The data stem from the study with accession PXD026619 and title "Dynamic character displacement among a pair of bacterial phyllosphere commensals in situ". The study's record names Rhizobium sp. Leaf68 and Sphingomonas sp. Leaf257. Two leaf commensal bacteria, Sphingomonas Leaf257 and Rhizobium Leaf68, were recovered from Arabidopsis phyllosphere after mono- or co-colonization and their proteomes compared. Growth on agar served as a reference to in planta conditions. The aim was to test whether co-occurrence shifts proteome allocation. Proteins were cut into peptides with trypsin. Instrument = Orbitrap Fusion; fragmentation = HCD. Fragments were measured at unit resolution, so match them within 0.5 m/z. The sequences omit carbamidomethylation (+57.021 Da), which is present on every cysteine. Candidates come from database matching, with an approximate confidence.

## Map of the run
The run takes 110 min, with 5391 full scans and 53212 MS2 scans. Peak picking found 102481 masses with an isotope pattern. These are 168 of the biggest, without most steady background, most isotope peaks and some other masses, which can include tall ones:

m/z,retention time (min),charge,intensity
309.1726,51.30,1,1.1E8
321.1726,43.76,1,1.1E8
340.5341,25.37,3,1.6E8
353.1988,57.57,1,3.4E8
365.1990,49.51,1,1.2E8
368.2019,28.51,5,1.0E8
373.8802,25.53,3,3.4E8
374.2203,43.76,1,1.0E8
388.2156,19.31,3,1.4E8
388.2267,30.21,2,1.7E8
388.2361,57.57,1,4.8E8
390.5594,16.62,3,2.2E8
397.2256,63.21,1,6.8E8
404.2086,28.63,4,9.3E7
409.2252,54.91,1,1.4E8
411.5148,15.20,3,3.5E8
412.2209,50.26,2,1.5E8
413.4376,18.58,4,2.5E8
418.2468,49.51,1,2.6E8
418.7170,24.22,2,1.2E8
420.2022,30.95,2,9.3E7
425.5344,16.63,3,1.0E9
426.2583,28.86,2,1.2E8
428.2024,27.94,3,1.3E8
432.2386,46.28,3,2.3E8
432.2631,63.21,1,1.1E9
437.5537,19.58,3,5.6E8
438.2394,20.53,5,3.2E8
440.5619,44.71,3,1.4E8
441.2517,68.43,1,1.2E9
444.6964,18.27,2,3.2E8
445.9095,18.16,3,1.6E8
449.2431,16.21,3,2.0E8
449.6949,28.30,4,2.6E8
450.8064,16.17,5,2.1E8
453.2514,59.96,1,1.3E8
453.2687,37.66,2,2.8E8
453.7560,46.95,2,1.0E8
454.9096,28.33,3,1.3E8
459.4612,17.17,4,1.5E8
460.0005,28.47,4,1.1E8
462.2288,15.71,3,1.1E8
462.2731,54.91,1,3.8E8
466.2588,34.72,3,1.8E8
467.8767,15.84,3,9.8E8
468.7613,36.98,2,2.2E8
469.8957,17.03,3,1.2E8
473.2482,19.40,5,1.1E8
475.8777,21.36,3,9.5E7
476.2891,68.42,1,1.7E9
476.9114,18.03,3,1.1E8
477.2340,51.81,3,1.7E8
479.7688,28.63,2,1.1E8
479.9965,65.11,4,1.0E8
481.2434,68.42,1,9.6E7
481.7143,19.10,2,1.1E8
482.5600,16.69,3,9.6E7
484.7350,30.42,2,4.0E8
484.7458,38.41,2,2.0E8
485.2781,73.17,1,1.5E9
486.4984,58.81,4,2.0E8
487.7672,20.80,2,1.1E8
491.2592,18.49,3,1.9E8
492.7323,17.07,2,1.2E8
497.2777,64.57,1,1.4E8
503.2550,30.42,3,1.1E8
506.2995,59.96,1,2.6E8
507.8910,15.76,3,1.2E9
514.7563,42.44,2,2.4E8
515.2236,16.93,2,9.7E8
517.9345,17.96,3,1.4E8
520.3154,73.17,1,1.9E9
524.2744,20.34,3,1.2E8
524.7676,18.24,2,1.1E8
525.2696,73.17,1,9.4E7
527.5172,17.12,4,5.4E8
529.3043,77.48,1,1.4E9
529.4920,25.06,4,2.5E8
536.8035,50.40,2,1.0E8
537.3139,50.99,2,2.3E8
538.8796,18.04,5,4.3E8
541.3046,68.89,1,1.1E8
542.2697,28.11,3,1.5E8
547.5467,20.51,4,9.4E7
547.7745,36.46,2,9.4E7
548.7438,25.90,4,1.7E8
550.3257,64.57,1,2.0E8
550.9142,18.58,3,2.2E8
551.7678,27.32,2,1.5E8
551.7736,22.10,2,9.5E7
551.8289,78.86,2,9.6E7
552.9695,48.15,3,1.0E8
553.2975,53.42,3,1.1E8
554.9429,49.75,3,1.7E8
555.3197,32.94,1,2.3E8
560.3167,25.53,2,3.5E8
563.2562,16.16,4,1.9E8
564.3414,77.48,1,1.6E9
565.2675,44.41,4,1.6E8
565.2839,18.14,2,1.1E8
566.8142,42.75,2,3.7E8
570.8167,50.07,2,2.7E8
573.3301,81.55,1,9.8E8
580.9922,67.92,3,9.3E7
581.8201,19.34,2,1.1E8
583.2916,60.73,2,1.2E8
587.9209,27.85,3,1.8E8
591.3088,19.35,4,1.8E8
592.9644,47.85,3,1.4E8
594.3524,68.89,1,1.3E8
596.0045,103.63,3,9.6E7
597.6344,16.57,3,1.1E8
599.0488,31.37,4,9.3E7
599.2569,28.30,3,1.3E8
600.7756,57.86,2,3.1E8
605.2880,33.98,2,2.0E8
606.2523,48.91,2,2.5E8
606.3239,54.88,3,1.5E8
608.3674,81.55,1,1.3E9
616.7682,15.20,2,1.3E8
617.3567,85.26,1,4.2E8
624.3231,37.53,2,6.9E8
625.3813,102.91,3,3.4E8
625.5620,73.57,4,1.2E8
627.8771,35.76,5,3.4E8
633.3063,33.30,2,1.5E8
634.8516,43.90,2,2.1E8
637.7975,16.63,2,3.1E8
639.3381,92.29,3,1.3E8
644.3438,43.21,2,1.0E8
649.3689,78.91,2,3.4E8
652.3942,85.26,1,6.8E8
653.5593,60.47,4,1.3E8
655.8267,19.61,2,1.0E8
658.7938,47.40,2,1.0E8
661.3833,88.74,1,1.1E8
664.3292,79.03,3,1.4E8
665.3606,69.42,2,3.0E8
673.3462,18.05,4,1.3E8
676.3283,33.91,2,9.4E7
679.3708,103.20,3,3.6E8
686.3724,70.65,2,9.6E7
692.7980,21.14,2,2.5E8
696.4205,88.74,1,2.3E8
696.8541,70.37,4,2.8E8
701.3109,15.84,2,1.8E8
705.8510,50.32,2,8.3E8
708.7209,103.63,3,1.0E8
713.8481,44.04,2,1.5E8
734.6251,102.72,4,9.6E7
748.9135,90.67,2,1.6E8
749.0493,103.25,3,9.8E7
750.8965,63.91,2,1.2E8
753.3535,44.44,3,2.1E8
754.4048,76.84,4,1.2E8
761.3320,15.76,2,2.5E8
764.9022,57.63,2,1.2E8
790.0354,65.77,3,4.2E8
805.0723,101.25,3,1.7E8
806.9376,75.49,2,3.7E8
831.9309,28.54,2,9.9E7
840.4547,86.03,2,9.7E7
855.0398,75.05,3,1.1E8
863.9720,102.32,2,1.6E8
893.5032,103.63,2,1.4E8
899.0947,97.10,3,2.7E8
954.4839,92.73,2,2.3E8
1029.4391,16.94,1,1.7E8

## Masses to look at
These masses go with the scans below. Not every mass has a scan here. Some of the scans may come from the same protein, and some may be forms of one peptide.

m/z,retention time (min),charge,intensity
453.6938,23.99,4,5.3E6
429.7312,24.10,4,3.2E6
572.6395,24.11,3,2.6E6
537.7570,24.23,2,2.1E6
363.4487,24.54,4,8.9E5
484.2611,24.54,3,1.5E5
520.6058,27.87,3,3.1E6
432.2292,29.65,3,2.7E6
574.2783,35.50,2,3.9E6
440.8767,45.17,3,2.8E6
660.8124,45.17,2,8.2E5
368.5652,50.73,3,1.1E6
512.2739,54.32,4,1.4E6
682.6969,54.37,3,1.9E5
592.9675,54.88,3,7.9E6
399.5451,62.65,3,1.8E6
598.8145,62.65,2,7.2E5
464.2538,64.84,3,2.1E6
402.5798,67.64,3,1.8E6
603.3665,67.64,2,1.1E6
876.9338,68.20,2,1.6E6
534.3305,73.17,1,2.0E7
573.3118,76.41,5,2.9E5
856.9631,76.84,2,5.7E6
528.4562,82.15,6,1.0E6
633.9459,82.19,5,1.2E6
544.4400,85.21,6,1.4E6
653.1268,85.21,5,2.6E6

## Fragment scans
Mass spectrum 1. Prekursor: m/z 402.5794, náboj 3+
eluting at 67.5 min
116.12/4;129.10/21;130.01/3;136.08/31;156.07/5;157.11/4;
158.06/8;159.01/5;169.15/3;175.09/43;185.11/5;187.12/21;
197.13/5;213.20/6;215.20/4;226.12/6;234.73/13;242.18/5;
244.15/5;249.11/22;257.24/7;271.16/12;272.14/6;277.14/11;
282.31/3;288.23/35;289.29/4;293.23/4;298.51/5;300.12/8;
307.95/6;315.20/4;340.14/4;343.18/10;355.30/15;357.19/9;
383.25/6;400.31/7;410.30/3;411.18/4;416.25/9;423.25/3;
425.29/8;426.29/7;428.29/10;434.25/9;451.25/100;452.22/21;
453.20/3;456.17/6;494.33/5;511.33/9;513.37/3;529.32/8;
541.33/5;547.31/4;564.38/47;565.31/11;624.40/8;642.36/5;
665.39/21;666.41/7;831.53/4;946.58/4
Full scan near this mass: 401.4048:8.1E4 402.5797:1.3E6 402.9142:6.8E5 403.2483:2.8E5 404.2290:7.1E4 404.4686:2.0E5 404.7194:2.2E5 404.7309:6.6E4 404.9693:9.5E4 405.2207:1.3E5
Interpreted peaks: 175.09: y1; 288.23: y2; 451.25: y3; 226.12: y3^2+; 564.38: y4; 665.39: y5; 425.29: y7^2+; 242.18: b2; 357.19: b3; 428.29: b4; 541.33: b5; 642.36: b6; 158.06: y1-NH3; 434.25: y3-NH3; 831.53: y7-H2O; 416.25: y7-H2O^2+; 340.14: b3-NH3; 410.30: b4-H2O; 411.18: b4-NH3; 624.40: b6-H2O; 271.16: b5^2+ or y2-NH3; 136.08: imm(Y); 452.22: y3 M+1; 565.31: y4 M+1; 666.41: y5 M+1
Top hit: LKDALTLYLR
Confidence: 98%
From: a variant or close relative of AMP nucleosidase (amn, A0ABU5LNV1, Sphingomonas sanguinis)

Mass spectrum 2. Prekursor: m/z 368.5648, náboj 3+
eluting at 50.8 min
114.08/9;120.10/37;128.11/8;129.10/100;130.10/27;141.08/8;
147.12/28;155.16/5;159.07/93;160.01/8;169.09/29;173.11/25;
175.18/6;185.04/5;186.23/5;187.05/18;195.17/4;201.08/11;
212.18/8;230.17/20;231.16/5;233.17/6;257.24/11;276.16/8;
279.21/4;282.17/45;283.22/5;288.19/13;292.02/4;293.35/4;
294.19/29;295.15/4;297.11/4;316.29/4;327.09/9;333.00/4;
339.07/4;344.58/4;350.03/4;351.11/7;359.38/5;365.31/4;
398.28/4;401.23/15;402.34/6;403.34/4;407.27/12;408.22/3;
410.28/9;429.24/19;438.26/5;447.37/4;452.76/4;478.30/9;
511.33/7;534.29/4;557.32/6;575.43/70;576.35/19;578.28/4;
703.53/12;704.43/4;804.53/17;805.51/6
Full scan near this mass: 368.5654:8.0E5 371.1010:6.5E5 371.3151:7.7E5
Interpreted peaks: 147.12: y1; 294.19: y2; 407.27: y3; 478.30: y4; 575.43: y5; 288.19: y5^2+; 703.53: y6; 804.53: y7; 201.08: b2; 401.23: b4; 129.10: y1-H2O; 276.16: y2-H2O; 282.17: b3-H2O; 511.33: b5-H2O; 173.11: a2; 120.10: imm(F); 408.22: y3 M+1; 576.35: y5 M+1; 704.43: y6 M+1; 805.51: y7 M+1
Top hit: ISVTKPALFK
Confidence: 99%
From: AMP nucleosidase (amn, A0ABU5LNV1, Sphingomonas sanguinis)

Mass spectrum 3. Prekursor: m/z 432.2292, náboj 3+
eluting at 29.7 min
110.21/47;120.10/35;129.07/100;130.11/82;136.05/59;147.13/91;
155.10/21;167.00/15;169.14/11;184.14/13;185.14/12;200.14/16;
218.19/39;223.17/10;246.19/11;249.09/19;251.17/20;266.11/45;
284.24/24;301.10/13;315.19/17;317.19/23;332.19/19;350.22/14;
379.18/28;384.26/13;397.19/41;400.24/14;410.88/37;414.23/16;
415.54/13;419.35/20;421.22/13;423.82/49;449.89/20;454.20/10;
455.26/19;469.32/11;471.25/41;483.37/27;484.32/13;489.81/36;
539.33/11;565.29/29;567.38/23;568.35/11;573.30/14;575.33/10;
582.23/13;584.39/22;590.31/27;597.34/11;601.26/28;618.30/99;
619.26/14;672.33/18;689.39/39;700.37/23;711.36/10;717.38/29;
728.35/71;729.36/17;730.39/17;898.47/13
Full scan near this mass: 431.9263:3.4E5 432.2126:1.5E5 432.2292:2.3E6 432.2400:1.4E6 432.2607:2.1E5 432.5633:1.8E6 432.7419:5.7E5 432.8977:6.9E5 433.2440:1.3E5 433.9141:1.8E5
Interpreted peaks: 147.13: y1; 218.19: y2; 317.19: y3; 567.38: y5; 284.24: y5^2+; 898.47: y8; 449.89: y8^2+; 266.11: b2; 397.19: b3; 565.29: b5; 728.35: b6; 489.81: b8^2+; 539.33: b9^2+; 129.07: y1-H2O; 200.14: y2-H2O; 249.09: b2-NH3; 379.18: b3-H2O; 110.21: imm(H); 136.05: imm(Y); 568.35: y5 M+1; 729.36: b6 M+1
Top hit: HQMPAYHLVAK
Confidence: 99%
From: AMP nucleosidase (amn, A0ABU5LNV1, Sphingomonas sanguinis)

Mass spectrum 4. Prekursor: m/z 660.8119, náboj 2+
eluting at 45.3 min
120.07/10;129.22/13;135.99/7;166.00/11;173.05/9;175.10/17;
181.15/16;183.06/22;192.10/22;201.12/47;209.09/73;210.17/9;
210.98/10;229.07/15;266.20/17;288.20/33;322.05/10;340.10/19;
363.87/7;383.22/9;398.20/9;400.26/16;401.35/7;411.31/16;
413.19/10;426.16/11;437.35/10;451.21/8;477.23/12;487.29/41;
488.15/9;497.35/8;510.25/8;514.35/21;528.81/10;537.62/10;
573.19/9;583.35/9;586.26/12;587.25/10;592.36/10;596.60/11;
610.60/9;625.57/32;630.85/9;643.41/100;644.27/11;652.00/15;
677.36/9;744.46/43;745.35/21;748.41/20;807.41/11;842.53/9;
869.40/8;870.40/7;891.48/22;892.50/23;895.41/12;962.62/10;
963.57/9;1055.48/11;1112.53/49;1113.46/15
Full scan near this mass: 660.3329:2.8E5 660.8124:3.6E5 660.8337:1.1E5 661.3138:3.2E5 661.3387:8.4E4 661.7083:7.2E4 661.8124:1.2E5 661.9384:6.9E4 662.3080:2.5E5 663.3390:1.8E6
Interpreted peaks: 175.10: y1; 288.20: y2; 514.35: y4; 677.36: y5; 748.41: y6; 895.41: y7; 1055.48: y8; 1112.53: y9; 625.57: y10^2+; 209.09: b2; 266.20: b3; 426.16: b4; 573.19: b5; 807.41: b7; 400.26: y3-NH3; 181.15: a2; 398.20: a4; 652.00: precursor-H2O^2+; 120.07: imm(F); 135.99: imm(Y); 1113.46: y9 M+1
Top hit: AHGCFAYPEIR
Confidence: 99%
From: AMP nucleosidase (amn, A0ABU5LNV1, Sphingomonas sanguinis)

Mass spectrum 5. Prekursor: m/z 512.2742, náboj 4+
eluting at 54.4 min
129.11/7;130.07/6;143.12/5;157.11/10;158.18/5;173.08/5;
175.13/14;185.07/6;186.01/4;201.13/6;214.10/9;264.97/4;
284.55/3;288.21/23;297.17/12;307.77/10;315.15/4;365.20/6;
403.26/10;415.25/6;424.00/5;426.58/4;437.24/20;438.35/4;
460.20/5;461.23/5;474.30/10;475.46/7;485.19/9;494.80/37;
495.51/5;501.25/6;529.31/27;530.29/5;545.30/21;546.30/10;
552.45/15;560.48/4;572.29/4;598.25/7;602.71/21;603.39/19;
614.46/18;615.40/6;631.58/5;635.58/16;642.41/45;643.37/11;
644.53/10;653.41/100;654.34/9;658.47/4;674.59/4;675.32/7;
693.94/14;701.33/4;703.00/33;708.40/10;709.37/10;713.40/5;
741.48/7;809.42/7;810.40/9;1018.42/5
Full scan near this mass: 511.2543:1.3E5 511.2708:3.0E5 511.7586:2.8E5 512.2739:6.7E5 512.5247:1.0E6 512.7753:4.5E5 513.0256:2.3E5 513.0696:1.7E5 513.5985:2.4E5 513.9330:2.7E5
Interpreted peaks: 175.13: y1; 288.21: y2; 603.39: y4; 437.24: y6^2+; 494.80: y7^2+; 552.45: y8^2+; 602.71: y9^2+; 653.41: y10^2+; 703.00: y11^2+; 810.40: y13^2+; 529.31: b5; 642.41: b6; 741.48: b7; 157.11: y1-H2O; 693.94: y11-H2O^2+; 530.29: b5 M+1; 643.37: b6 M+1
Top hit: LRTGTIVTTDDRNWELR
Confidence: 99%
From: AMP nucleosidase (amn, A0ABU5LNV1, Sphingomonas sanguinis)

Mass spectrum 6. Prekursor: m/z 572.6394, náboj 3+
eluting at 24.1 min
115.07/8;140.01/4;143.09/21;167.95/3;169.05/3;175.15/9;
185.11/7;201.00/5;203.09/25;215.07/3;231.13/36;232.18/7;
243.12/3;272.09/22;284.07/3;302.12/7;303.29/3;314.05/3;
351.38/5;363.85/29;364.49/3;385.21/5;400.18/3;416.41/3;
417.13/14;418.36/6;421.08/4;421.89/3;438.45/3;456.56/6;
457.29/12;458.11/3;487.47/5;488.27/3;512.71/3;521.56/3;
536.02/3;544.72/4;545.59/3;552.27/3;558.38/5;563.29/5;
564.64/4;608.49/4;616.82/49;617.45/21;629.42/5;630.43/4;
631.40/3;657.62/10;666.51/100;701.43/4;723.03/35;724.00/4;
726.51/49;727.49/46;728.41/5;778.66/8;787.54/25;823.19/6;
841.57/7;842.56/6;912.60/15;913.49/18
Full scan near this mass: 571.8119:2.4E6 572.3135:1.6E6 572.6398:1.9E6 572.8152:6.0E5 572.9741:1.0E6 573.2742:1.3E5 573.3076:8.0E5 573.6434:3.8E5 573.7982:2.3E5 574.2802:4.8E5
Interpreted peaks: 175.15: y1; 701.43: y5; 363.85: y9^3+; 616.82: y11^2+; 666.51: y12^2+; 723.03: y13^2+; 787.54: y14^2+; 823.19: y15^2+; 143.09: b2; 272.09: b3; 385.21: b4; 657.62: y12-H2O^2+; 778.66: y14-H2O^2+; 115.07: a2
Top hit: AAEIVSGQSGDELKRR
Confidence: 98%
From: AMP nucleosidase (amn, A0ABU5LNV1, Sphingomonas sanguinis)

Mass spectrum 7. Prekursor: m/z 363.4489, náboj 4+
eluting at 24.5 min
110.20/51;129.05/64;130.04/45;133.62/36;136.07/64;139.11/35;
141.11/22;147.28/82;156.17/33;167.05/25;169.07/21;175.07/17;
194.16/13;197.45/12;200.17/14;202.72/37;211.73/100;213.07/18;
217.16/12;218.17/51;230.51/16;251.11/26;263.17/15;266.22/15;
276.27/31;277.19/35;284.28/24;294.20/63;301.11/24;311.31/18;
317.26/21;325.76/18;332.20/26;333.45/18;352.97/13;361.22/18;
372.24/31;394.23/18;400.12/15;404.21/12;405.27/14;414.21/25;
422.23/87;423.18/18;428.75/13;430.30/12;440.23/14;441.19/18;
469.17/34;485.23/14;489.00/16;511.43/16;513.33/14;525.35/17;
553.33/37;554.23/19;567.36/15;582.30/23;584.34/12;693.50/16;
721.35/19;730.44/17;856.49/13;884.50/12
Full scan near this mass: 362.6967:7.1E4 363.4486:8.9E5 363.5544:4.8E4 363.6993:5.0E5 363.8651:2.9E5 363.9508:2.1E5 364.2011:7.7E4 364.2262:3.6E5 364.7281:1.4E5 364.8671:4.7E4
Against scan 3, the neutral mass is about 156.10 Da heavier. The peaks in common include scan 3's y1, y2, y3, y5 and y5^2+. Shifted by that mass: that scan's b2 to 422.23 (b3 here), b3 to 553.33 (b4 here), b5 to 721.35 (b6 here), b6 to 884.50 (b7 here).
Interpreted peaks: 147.28: y1; 218.17: y2; 317.26: y3; 430.30: y4; 567.36: y5; 284.28: y5^2+; 730.44: y6; 294.20: b2; 422.23: b3; 211.73: b3^2+; 553.33: b4; 325.76: b5^2+; 721.35: b6; 361.22: b6^2+; 884.50: b7; 511.43: b8^2+; 200.17: y2-H2O; 404.21: b3-H2O; 405.27: b3-NH3; 266.22: a2; 394.23: a3; 129.05: a1 or y1-H2O; 277.19: b4^2+ or b2-NH3; 110.20: imm(H); 136.07: imm(Y); 423.18: b3 M+1
Top hit: RHQMPAYHLVAK
Confidence: 99%
From: AMP nucleosidase (amn, A0ABU5LNV1, Sphingomonas sanguinis)

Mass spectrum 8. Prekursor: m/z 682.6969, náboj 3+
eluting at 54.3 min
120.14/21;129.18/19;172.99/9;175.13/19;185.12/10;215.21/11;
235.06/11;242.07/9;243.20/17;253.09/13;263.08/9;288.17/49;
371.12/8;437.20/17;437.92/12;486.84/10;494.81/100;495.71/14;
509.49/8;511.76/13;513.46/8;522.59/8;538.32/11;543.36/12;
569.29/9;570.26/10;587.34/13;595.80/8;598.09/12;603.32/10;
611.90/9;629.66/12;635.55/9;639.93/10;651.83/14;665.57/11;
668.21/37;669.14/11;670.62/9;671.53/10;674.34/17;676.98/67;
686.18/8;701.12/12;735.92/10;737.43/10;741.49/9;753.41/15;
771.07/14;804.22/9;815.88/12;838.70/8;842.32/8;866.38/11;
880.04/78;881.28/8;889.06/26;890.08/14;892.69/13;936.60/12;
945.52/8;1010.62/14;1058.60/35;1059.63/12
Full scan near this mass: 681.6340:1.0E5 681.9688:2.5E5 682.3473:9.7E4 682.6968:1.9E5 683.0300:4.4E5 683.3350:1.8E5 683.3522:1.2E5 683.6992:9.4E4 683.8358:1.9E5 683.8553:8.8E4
Same neutral mass as scan 5, in a different charge state and at about the same time. Recurring here: that scan's b7, y1, y2, y4 and y7^2+.
Interpreted peaks: 175.13: y1; 288.17: y2; 603.32: y4; 494.81: y7^2+; 838.70: y14^2+; 889.06: y15^2+; 741.49: b7; 842.32: b8; 1058.60: b10; 665.57: b12^2+; 815.88: b14^2+; 880.04: b15^2+; 936.60: b16^2+; 253.09: b2-NH3; 371.12: b3 or b7^2+; 676.98: precursor-H2O^3+; 1059.63: b10 M+1
Top hit: LRTGTIVTTDDRNWELR
Confidence: 99%
From: AMP nucleosidase (amn, A0ABU5LNV1, Sphingomonas sanguinis)

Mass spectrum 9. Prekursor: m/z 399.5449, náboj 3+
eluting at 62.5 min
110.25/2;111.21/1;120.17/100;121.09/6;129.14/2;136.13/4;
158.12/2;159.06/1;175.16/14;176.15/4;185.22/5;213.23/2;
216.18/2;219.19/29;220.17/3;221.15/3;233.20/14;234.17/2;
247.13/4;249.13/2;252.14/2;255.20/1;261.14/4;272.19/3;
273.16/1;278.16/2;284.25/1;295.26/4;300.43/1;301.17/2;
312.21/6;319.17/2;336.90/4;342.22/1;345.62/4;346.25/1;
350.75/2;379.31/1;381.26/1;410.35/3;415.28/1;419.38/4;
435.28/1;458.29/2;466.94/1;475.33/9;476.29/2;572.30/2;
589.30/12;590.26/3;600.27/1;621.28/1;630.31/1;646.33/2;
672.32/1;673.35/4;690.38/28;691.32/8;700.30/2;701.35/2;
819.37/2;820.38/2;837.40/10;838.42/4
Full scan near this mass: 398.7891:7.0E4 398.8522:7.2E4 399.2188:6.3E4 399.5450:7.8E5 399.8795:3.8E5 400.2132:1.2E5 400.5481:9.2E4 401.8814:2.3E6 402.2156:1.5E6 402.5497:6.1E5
Interpreted peaks: 175.16: y1; 312.21: y2; 475.33: y3; 589.30: y4; 690.38: y5; 345.62: y5^2+; 837.40: y6; 419.38: y6^2+; 247.13: b2; 572.30: y4-NH3; 673.35: y5-NH3; 820.38: y6-NH3; 219.19: a2; 120.17: imm(F); 136.13: imm(Y); 476.29: y3 M+1; 590.26: y4 M+1; 691.32: y5 M+1; 838.42: y6 M+1
Top hit: FVLFTNYHR
Confidence: 95%
From: AMP nucleosidase (amn, A0ABU5LNV1, Sphingomonas sanguinis)

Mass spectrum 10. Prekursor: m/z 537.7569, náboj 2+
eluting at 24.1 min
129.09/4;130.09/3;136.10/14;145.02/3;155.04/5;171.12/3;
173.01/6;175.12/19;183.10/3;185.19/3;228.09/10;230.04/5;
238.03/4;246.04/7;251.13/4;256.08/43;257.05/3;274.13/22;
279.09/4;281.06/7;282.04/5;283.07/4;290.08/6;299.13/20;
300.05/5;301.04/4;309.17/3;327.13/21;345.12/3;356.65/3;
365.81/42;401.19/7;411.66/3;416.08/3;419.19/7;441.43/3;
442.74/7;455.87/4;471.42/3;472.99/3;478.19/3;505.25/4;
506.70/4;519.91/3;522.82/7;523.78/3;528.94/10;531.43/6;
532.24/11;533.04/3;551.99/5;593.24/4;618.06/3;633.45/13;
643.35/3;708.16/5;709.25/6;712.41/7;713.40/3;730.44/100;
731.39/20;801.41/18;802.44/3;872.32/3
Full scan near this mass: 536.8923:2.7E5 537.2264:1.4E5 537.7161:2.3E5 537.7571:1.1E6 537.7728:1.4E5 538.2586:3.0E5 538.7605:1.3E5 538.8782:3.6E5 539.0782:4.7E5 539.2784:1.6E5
Interpreted peaks: 175.12: y1; 290.08: y2; 419.19: y3; 532.24: y4; 633.45: y5; 730.44: y6; 365.81: y6^2+; 801.41: y7; 173.01: b2; 274.13: b3; 345.12: b4; 712.41: y6-H2O; 155.04: b2-H2O; 256.08: b3-H2O; 327.13: b4-H2O; 145.02: a2; 246.04: a3; 528.94: precursor-H2O^2+; 731.39: y6 M+1; 802.44: y7 M+1
Top hit: DGTAPTLEDR
Confidence: 99%
From: AMP nucleosidase (amn, A0ABU5LNV1, Sphingomonas sanguinis)

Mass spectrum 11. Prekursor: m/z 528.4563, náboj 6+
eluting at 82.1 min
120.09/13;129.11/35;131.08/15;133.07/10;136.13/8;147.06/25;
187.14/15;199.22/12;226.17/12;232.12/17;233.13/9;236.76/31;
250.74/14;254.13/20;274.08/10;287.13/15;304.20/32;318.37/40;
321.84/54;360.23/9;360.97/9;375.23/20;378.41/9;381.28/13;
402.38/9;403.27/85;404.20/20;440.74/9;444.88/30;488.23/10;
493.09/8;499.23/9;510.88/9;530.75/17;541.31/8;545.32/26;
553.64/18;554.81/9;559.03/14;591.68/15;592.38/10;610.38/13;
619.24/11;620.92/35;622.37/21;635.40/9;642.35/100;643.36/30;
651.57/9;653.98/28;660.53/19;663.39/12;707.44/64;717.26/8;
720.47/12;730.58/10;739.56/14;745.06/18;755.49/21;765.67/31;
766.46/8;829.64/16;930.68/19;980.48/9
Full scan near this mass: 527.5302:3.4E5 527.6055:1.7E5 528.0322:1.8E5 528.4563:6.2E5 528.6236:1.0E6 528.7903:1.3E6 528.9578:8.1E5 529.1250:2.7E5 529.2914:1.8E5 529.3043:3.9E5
Interpreted peaks: 360.23: y3; 488.23: y4; 545.32: y5; 642.35: y6; 321.84: y6^2+; 755.49: y7; 378.41: y7^2+; 660.53: y12^2+; 717.26: y13^2+; 765.67: y14^2+; 829.64: y15^2+; 930.68: y17^2+; 620.92: y17^3+; 707.44: y19^3+; 304.20: b2; 403.27: b3; 250.74: b4^2+; 663.39: b5; 720.47: b6; 360.97: b6^2+; 287.13: b2-NH3; 375.23: a3; 635.40: a5; 653.98: b11^2+ or y18^3+; 120.09: imm(F); 136.13: imm(Y); 404.20: b3 M+1; 643.36: y6 M+1
Top hit: FRVPYGTLLCVSDKPLHGELKLPGQANR
Confidence: 99%
From: AMP nucleosidase (amn, A0ABU5LNV1, Sphingomonas sanguinis)

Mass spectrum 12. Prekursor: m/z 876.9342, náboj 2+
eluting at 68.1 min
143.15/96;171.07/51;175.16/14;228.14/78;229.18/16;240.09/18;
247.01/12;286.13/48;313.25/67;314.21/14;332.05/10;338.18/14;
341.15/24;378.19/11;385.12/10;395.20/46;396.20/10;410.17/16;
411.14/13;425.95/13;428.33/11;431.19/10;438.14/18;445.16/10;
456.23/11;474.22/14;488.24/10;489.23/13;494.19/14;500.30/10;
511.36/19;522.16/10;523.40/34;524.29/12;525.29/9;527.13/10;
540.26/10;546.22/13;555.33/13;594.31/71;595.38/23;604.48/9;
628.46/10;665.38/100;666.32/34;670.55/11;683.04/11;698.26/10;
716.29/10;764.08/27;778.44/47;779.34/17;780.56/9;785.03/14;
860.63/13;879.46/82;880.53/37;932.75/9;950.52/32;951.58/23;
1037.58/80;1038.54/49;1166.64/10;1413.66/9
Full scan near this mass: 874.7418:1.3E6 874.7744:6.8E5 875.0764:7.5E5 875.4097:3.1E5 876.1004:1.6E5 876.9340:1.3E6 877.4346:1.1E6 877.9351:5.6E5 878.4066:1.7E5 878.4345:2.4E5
Interpreted peaks: 175.16: y1; 338.18: y2; 395.20: y3; 523.40: y4; 594.31: y5; 665.38: y6; 778.44: y7; 879.46: y8; 950.52: y9; 1037.58: y10; 1166.64: y11; 171.07: b2; 228.14: b3; 341.15: b4; 456.23: b5; 716.29: b7; 378.19: y3-NH3; 698.26: b7-H2O; 143.15: a2; 313.25: a4; 428.33: a5; 396.20: y3 M+1; 524.29: y4 M+1; 595.38: y5 M+1; 666.32: y6 M+1; 779.34: y7 M+1; 880.53: y8 M+1; 951.58: y9 M+1; 1038.54: y10 M+1
Top hit: AVGIDMESATIAAQGYR
Confidence: 70%
Competing matches: AVGIDMESATLAAQGYR (25%)
From: AMP nucleosidase (amn, A0ABU5LNV1, Sphingomonas sanguinis)

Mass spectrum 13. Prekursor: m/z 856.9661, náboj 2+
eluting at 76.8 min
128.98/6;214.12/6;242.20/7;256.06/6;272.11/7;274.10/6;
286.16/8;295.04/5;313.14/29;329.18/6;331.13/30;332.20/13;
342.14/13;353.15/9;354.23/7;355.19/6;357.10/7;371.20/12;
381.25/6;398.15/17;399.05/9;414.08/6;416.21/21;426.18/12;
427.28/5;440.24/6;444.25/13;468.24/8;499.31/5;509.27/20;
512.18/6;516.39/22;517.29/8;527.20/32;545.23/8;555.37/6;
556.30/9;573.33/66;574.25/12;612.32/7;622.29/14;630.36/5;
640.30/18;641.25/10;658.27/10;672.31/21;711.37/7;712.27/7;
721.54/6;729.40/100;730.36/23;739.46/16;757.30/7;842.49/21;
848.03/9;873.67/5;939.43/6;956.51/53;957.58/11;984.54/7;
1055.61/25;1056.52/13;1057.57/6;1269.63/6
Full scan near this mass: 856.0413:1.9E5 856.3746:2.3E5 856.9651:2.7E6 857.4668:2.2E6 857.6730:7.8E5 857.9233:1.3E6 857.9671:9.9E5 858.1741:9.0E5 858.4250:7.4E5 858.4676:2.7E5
Interpreted peaks: 332.20: y3; 516.39: y5; 573.33: y6; 672.31: y7; 729.40: y8; 842.49: y9; 956.51: y10; 1055.61: y11; 1269.63: y13; 274.10: b3; 331.13: b4; 444.25: b5; 545.23: b6; 658.27: b7; 757.30: b8; 984.54: b10; 499.31: y5-NH3; 555.37: y6-H2O; 556.30: y6-NH3; 711.37: y8-H2O; 939.43: y10-NH3; 256.06: b3-H2O; 313.14: b4-H2O; 426.18: b5-H2O; 527.20: b6-H2O; 640.30: b7-H2O; 739.46: b8-H2O; 416.21: a5; 630.36: a7; 848.03: precursor-H2O^2+; 574.25: y6 M+1; 730.36: y8 M+1; 957.58: y10 M+1; 1056.52: y11 M+1
Top hit: DGTGITLVNIGVGPSNAK
Confidence: 99%
From: AMP nucleosidase (amn, A0ABU5LNV1, Sphingomonas sanguinis)

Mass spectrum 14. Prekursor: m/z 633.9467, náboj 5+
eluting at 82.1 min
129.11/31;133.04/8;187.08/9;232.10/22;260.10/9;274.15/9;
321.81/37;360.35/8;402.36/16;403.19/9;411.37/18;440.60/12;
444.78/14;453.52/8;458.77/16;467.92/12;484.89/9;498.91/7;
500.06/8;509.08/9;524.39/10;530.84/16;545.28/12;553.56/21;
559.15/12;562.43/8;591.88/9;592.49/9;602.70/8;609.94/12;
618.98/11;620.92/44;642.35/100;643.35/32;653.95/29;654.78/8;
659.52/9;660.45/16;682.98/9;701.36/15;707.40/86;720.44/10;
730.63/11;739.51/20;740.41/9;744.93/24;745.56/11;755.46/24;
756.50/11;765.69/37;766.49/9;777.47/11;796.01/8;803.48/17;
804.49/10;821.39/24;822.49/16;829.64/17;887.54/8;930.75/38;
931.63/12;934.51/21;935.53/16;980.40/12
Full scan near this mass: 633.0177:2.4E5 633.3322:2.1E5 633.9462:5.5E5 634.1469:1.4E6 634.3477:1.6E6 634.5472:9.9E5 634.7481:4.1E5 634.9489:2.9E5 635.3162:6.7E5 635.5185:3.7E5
Same neutral mass as scan 11, in a different charge state and at about the same time. Shared peaks include that scan's y6^2+, y7, y12^2+, y14^2+, y15^2+, y17^2+, y17^3+ and y19^3+.
Interpreted peaks: 360.35: y3; 545.28: y5; 642.35: y6; 321.81: y6^2+; 755.46: y7; 498.91: y9^2+; 660.45: y12^2+; 765.69: y14^2+; 829.64: y15^2+; 553.56: y15^3+; 930.75: y17^2+; 620.92: y17^3+; 980.40: y18^2+; 707.40: y19^3+; 720.44: b6; 821.39: b7; 411.37: b7^2+; 934.51: b8; 467.92: b8^2+; 524.39: b9^2+; 803.48: b7-H2O; 591.88: y16^3+ or y11^2+; 653.95: b11^2+ or y18^3+; 643.35: y6 M+1; 756.50: y7 M+1; 804.49: b7-H2O M+1; 822.49: b7 M+1; 935.53: b8 M+1
Top hit: FRVPYGTLLCVSDKPLHGELKLPGQANR
Confidence: 99%
From: AMP nucleosidase (amn, A0ABU5LNV1, Sphingomonas sanguinis)

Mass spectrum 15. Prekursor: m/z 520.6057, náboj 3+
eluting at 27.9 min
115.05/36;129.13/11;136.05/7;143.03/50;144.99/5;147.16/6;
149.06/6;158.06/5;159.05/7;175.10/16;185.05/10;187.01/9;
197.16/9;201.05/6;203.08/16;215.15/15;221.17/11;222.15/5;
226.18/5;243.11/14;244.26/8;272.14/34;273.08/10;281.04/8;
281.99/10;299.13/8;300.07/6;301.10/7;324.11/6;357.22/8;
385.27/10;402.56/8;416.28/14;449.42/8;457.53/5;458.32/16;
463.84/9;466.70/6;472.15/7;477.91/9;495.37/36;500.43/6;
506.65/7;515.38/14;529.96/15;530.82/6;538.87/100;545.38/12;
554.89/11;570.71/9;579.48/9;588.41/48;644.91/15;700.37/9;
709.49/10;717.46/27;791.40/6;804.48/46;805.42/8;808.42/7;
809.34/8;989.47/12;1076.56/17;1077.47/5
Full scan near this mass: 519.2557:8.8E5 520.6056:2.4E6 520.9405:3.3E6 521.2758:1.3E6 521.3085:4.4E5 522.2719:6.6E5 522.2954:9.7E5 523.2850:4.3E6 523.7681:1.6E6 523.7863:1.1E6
Compared with scan 6, the neutral mass is about 156.10 Da lighter. The peaks in common include that scan's b2, b3, b4 and y1. Shifted by that mass, divided by the ion's charge: that scan's y5 to 545.38 (y4 here), y11^2+ to 538.87 (y10^2+ here), y12^2+ to 588.41 (y11^2+ here), y13^2+ to 644.91 (y12^2+ here), y14^2+ to 709.49 (y13^2+ here).
Interpreted peaks: 175.10: y1; 416.28: y3; 545.38: y4; 717.46: y6; 804.48: y7; 466.70: y8^2+; 989.47: y9; 495.37: y9^2+; 1076.56: y10; 538.87: y10^2+; 588.41: y11^2+; 644.91: y12^2+; 709.49: y13^2+; 143.03: b2; 272.14: b3; 385.27: b4; 158.06: y1-NH3; 529.96: y10-H2O^2+; 579.48: y11-H2O^2+; 115.05: a2; 357.22: a4; 700.37: y6-NH3 or y13-H2O^2+; 805.42: y7 M+1; 1077.47: y10 M+1
Top hit: AAEIVSGQSGDELKR
Confidence: 99%
From: AMP nucleosidase (amn, A0ABU5LNV1, Sphingomonas sanguinis)

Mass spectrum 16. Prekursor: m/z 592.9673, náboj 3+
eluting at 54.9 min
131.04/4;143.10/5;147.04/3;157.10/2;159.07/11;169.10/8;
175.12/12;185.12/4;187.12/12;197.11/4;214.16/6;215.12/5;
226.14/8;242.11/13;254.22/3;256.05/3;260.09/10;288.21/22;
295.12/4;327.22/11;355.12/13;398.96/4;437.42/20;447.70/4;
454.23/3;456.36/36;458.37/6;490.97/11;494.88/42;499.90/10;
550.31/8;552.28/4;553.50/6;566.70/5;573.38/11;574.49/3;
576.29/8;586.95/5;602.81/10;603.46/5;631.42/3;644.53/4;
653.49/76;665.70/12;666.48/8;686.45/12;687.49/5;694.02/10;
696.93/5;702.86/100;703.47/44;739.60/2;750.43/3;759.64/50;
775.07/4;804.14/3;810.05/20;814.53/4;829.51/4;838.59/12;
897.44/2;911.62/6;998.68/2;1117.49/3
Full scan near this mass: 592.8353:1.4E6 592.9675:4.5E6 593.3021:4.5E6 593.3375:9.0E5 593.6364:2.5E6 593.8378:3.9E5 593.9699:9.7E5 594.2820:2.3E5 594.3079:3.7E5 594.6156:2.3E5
Against scan 5, the neutral mass is about 269.19 Da lighter. Recurring here: scan 5's y2, y6^2+, y7^2+, y8^2+, y9^2+, y10^2+, y11^2+ and y13^2+. Moved by the same mass: scan 5's b5 to 260.09 (b3 here).
Interpreted peaks: 175.12: y1; 288.21: y2; 437.42: y6^2+; 494.88: y7^2+; 552.28: y8^2+; 602.81: y9^2+; 653.49: y10^2+; 702.86: y11^2+; 759.64: y12^2+; 810.05: y13^2+; 838.59: y14^2+; 260.09: b3; 187.12: b4^2+; 573.38: b6; 157.10: y1-H2O; 694.02: y11-H2O^2+; 750.43: y12-H2O^2+; 829.51: y14-H2O^2+; 242.11: b3-H2O; 355.12: b4-H2O; 454.23: b5-H2O; 131.04: a2; 574.49: b6 M+1
Top hit: TGTIVTTDDRNWELR
Confidence: 99%
From: AMP nucleosidase (amn, A0ABU5LNV1, Sphingomonas sanguinis)

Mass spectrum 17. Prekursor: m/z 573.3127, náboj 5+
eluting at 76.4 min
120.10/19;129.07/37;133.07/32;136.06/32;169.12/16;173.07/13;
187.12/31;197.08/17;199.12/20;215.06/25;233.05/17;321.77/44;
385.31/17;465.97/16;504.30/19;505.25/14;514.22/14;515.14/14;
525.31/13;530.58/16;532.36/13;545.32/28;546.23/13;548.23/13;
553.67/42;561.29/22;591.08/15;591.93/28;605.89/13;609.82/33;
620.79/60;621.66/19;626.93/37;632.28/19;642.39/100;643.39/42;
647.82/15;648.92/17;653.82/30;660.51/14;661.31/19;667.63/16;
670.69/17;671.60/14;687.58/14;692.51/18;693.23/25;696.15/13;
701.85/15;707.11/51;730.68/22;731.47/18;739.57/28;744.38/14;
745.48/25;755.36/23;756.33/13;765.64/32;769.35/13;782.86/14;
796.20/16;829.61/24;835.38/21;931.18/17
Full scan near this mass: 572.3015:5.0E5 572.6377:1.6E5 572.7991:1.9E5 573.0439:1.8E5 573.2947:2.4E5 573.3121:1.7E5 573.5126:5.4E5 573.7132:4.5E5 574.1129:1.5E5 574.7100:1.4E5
Relative to scan 11, this peptide measures about 303.17 Da lighter. Recurring here: that scan's y5, y6, y6^2+, y7, y12^2+, y14^2+, y15^2+ and y17^3+.
Interpreted peaks: 545.32: y5; 642.39: y6; 321.77: y6^2+; 755.36: y7; 660.51: y12^2+; 765.64: y14^2+; 829.61: y15^2+; 553.67: y15^3+; 620.79: y17^3+; 197.08: b2; 744.38: b7; 667.63: b12^2+; 169.12: a2; 591.93: y16^3+ or y11^2+; 707.11: y19^3+ or b13-H2O^2+; 835.38: y23^3+ or b23^3+; 136.06: imm(Y); 546.23: y5 M+1; 643.39: y6 M+1; 756.33: y7 M+1
Top hit: VPYGTLLCVSDKPLHGELKLPGQANR
Confidence: 95%
From: AMP nucleosidase (amn, A0ABU5LNV1, Sphingomonas sanguinis)

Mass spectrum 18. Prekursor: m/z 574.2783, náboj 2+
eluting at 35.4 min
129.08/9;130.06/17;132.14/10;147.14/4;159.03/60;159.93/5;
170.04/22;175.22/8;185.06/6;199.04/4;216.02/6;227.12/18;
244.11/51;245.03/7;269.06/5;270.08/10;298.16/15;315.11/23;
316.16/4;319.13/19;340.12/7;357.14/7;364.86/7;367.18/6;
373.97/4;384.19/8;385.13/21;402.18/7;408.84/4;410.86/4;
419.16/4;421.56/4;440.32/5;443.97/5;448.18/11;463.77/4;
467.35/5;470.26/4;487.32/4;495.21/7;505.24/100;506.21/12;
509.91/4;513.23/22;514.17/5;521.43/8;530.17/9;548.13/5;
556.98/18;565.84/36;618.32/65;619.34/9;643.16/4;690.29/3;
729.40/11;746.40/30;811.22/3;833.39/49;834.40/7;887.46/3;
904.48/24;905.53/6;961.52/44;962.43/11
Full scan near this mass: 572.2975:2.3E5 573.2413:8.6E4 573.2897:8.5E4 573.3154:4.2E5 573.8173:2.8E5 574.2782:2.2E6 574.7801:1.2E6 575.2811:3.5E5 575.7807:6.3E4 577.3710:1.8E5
Interpreted peaks: 175.22: y1; 319.13: y3; 448.18: y4; 505.24: y5; 618.32: y6; 746.40: y7; 833.39: y8; 904.48: y9; 961.52: y10; 244.11: b2; 315.11: b3; 402.18: b4; 530.17: b5; 487.32: y5-H2O; 729.40: y7-NH3; 887.46: y9-NH3; 227.12: b2-NH3; 298.16: b3-NH3; 384.19: b4-H2O; 385.13: b4-NH3; 513.23: b5-NH3; 216.02: a2; 506.21: y5 M+1; 514.17: b5-NH3 M+1; 619.34: y6 M+1; 834.40: y8 M+1; 905.53: y9 M+1; 962.43: y10 M+1
Top hit: WGASQLGEGSR
Confidence: 99%
From: AMP nucleosidase (amn, A0ABU5LNV1, Sphingomonas sanguinis)

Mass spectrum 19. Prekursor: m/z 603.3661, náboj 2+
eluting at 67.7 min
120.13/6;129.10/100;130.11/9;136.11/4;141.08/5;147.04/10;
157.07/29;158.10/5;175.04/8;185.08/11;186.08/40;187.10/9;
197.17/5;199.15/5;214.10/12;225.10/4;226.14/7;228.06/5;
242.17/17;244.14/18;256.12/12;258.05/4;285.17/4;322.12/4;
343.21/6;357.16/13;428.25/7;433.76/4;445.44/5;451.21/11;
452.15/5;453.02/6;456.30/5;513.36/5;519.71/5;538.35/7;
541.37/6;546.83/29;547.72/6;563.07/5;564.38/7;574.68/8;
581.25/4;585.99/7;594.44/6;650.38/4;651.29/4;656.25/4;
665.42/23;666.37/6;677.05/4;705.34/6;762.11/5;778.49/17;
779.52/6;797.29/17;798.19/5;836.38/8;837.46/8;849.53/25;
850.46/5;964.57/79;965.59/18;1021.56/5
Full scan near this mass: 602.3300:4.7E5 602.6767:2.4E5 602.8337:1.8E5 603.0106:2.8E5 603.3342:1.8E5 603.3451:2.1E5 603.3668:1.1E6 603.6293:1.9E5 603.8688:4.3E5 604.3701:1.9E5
Same neutral mass as scan 1, at another charge and at about the same time. The peaks in common include scan 1's b2, b3, b4, b5, y1, y3, y4 and y5.
Interpreted peaks: 175.04: y1; 451.21: y3; 564.38: y4; 665.42: y5; 778.49: y6; 849.53: y7; 964.57: y8; 546.83: y9^2+; 242.17: b2; 357.16: b3; 428.25: b4; 541.37: b5; 157.07: y1-H2O; 225.10: b2-NH3; 214.10: a2; 513.36: a5; 594.44: precursor-H2O^2+; 136.11: imm(Y); 452.15: y3 M+1; 666.37: y5 M+1; 779.52: y6 M+1; 850.46: y7 M+1; 965.59: y8 M+1
Top hit: LKDALTLYLR
Confidence: 99%
From: a variant or close relative of AMP nucleosidase (amn, A0ABU5LNV1, Sphingomonas sanguinis)

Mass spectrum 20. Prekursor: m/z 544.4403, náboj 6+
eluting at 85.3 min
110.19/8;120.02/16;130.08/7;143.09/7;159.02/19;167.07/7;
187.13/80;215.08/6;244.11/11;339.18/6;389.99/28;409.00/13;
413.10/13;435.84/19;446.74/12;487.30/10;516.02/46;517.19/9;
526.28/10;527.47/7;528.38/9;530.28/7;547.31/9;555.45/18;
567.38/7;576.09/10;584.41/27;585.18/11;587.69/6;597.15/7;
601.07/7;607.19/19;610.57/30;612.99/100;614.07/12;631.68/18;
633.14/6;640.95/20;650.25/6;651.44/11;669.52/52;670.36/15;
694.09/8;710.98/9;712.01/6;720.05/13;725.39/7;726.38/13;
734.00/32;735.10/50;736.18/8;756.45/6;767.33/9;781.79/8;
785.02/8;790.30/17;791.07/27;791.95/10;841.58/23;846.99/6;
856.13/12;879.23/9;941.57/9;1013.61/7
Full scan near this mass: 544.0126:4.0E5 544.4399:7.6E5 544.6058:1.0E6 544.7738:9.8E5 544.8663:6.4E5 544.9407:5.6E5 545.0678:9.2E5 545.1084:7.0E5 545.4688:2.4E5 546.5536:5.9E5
Interpreted peaks: 487.30: y4; 244.11: y4^2+; 756.45: y6; 435.84: y8^2+; 516.02: y9^2+; 612.99: y11^2+; 669.52: y12^2+; 735.10: y13^2+; 785.02: y20^3+; 879.23: y23^3+; 215.08: b2; 187.13: a2; 110.19: imm(H); 159.02: imm(W)
Top hit: TICDHLAVMRPEAWLMIGHCGGLRPSQR
Confidence: 98%
From: AMP nucleosidase (amn, A0ABU5LNV1, Sphingomonas sanguinis)

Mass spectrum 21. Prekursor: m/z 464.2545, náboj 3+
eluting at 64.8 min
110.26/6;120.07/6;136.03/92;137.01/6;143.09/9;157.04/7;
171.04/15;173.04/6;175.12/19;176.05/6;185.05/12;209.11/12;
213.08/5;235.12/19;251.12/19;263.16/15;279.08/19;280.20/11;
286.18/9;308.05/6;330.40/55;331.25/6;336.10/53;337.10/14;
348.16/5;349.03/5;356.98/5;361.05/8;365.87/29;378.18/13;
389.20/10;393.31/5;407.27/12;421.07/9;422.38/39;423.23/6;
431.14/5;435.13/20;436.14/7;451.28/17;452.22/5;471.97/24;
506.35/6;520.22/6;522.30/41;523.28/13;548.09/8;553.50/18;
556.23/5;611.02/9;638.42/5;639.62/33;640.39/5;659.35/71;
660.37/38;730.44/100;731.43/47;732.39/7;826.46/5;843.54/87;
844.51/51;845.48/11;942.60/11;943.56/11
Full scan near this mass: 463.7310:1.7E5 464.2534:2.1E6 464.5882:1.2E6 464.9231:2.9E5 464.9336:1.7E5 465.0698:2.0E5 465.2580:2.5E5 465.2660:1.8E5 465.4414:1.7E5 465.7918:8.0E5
Interpreted peaks: 175.12: y1; 451.28: y3; 522.30: y4; 659.35: y5; 330.40: y5^2+; 730.44: y6; 365.87: y6^2+; 843.54: y7; 422.38: y7^2+; 942.60: y8; 471.97: y8^2+; 553.50: y9^2+; 611.02: y10^2+; 639.62: y11^2+; 171.04: b2; 286.18: b3; 435.13: b8^2+; 157.04: y1-H2O; 826.46: y7-NH3; 431.14: b4-H2O; 143.09: a2; 136.03: imm(Y); 452.22: y3 M+1; 523.28: y4 M+1; 660.37: y5 M+1; 731.43: y6 M+1; 844.51: y7 M+1
Top hit: IGDYVLAHAYLR
Confidence: 99%
From: AMP nucleosidase (amn, A0ABU5LNV1, Sphingomonas sanguinis)

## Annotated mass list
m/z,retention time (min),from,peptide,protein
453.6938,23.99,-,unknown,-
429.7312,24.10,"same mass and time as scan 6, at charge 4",AAEIVSGQSGDELKRR,amn
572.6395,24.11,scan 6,AAEIVSGQSGDELKRR,amn
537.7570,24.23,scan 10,DGTAPTLEDR,amn
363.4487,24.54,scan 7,RHQMPAYHLVAK,amn
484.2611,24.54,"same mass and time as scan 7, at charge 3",RHQMPAYHLVAK,amn
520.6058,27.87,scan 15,AAEIVSGQSGDELKR,amn
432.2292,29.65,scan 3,HQMPAYHLVAK,amn
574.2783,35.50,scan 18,WGASQLGEGSR,amn
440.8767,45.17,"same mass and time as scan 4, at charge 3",AHGCFAYPEIR,amn
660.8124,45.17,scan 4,AHGCFAYPEIR,amn
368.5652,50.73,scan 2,ISVTKPALFK,amn
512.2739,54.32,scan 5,LRTGTIVTTDDRNWELR,amn
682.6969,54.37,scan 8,LRTGTIVTTDDRNWELR,amn
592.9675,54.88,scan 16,TGTIVTTDDRNWELR,amn
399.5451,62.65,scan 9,FVLFTNYHR,amn
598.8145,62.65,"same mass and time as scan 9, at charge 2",FVLFTNYHR,amn
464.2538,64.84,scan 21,IGDYVLAHAYLR,amn
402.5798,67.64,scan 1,LKDALTLYLR,a variant or close relative of amn
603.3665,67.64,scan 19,LKDALTLYLR,a variant or close relative of amn
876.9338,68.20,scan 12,AVGIDMESATIAAQGYR (I or L uncertain),amn
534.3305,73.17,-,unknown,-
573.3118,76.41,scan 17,VPYGTLLCVSDKPLHGELKLPGQANR,amn
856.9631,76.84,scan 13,DGTGITLVNIGVGPSNAK,amn
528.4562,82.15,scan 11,FRVPYGTLLCVSDKPLHGELKLPGQANR,amn
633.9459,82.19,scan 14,FRVPYGTLLCVSDKPLHGELKLPGQANR,amn
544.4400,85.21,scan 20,TICDHLAVMRPEAWLMIGHCGGLRPSQR,amn
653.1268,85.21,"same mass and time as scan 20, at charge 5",TICDHLAVMRPEAWLMIGHCGGLRPSQR,amn

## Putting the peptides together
- Scans 1, 2, 3, 4, 5, 6, 7, 8, 9, 10, 11, 12, 13, 14, 15, 16, 17, 18, 19, 20 and 21: 18 peptides of AMP nucleosidase (amn, A0ABU5LNV1, Sphingomonas sanguinis) or of its close relatives.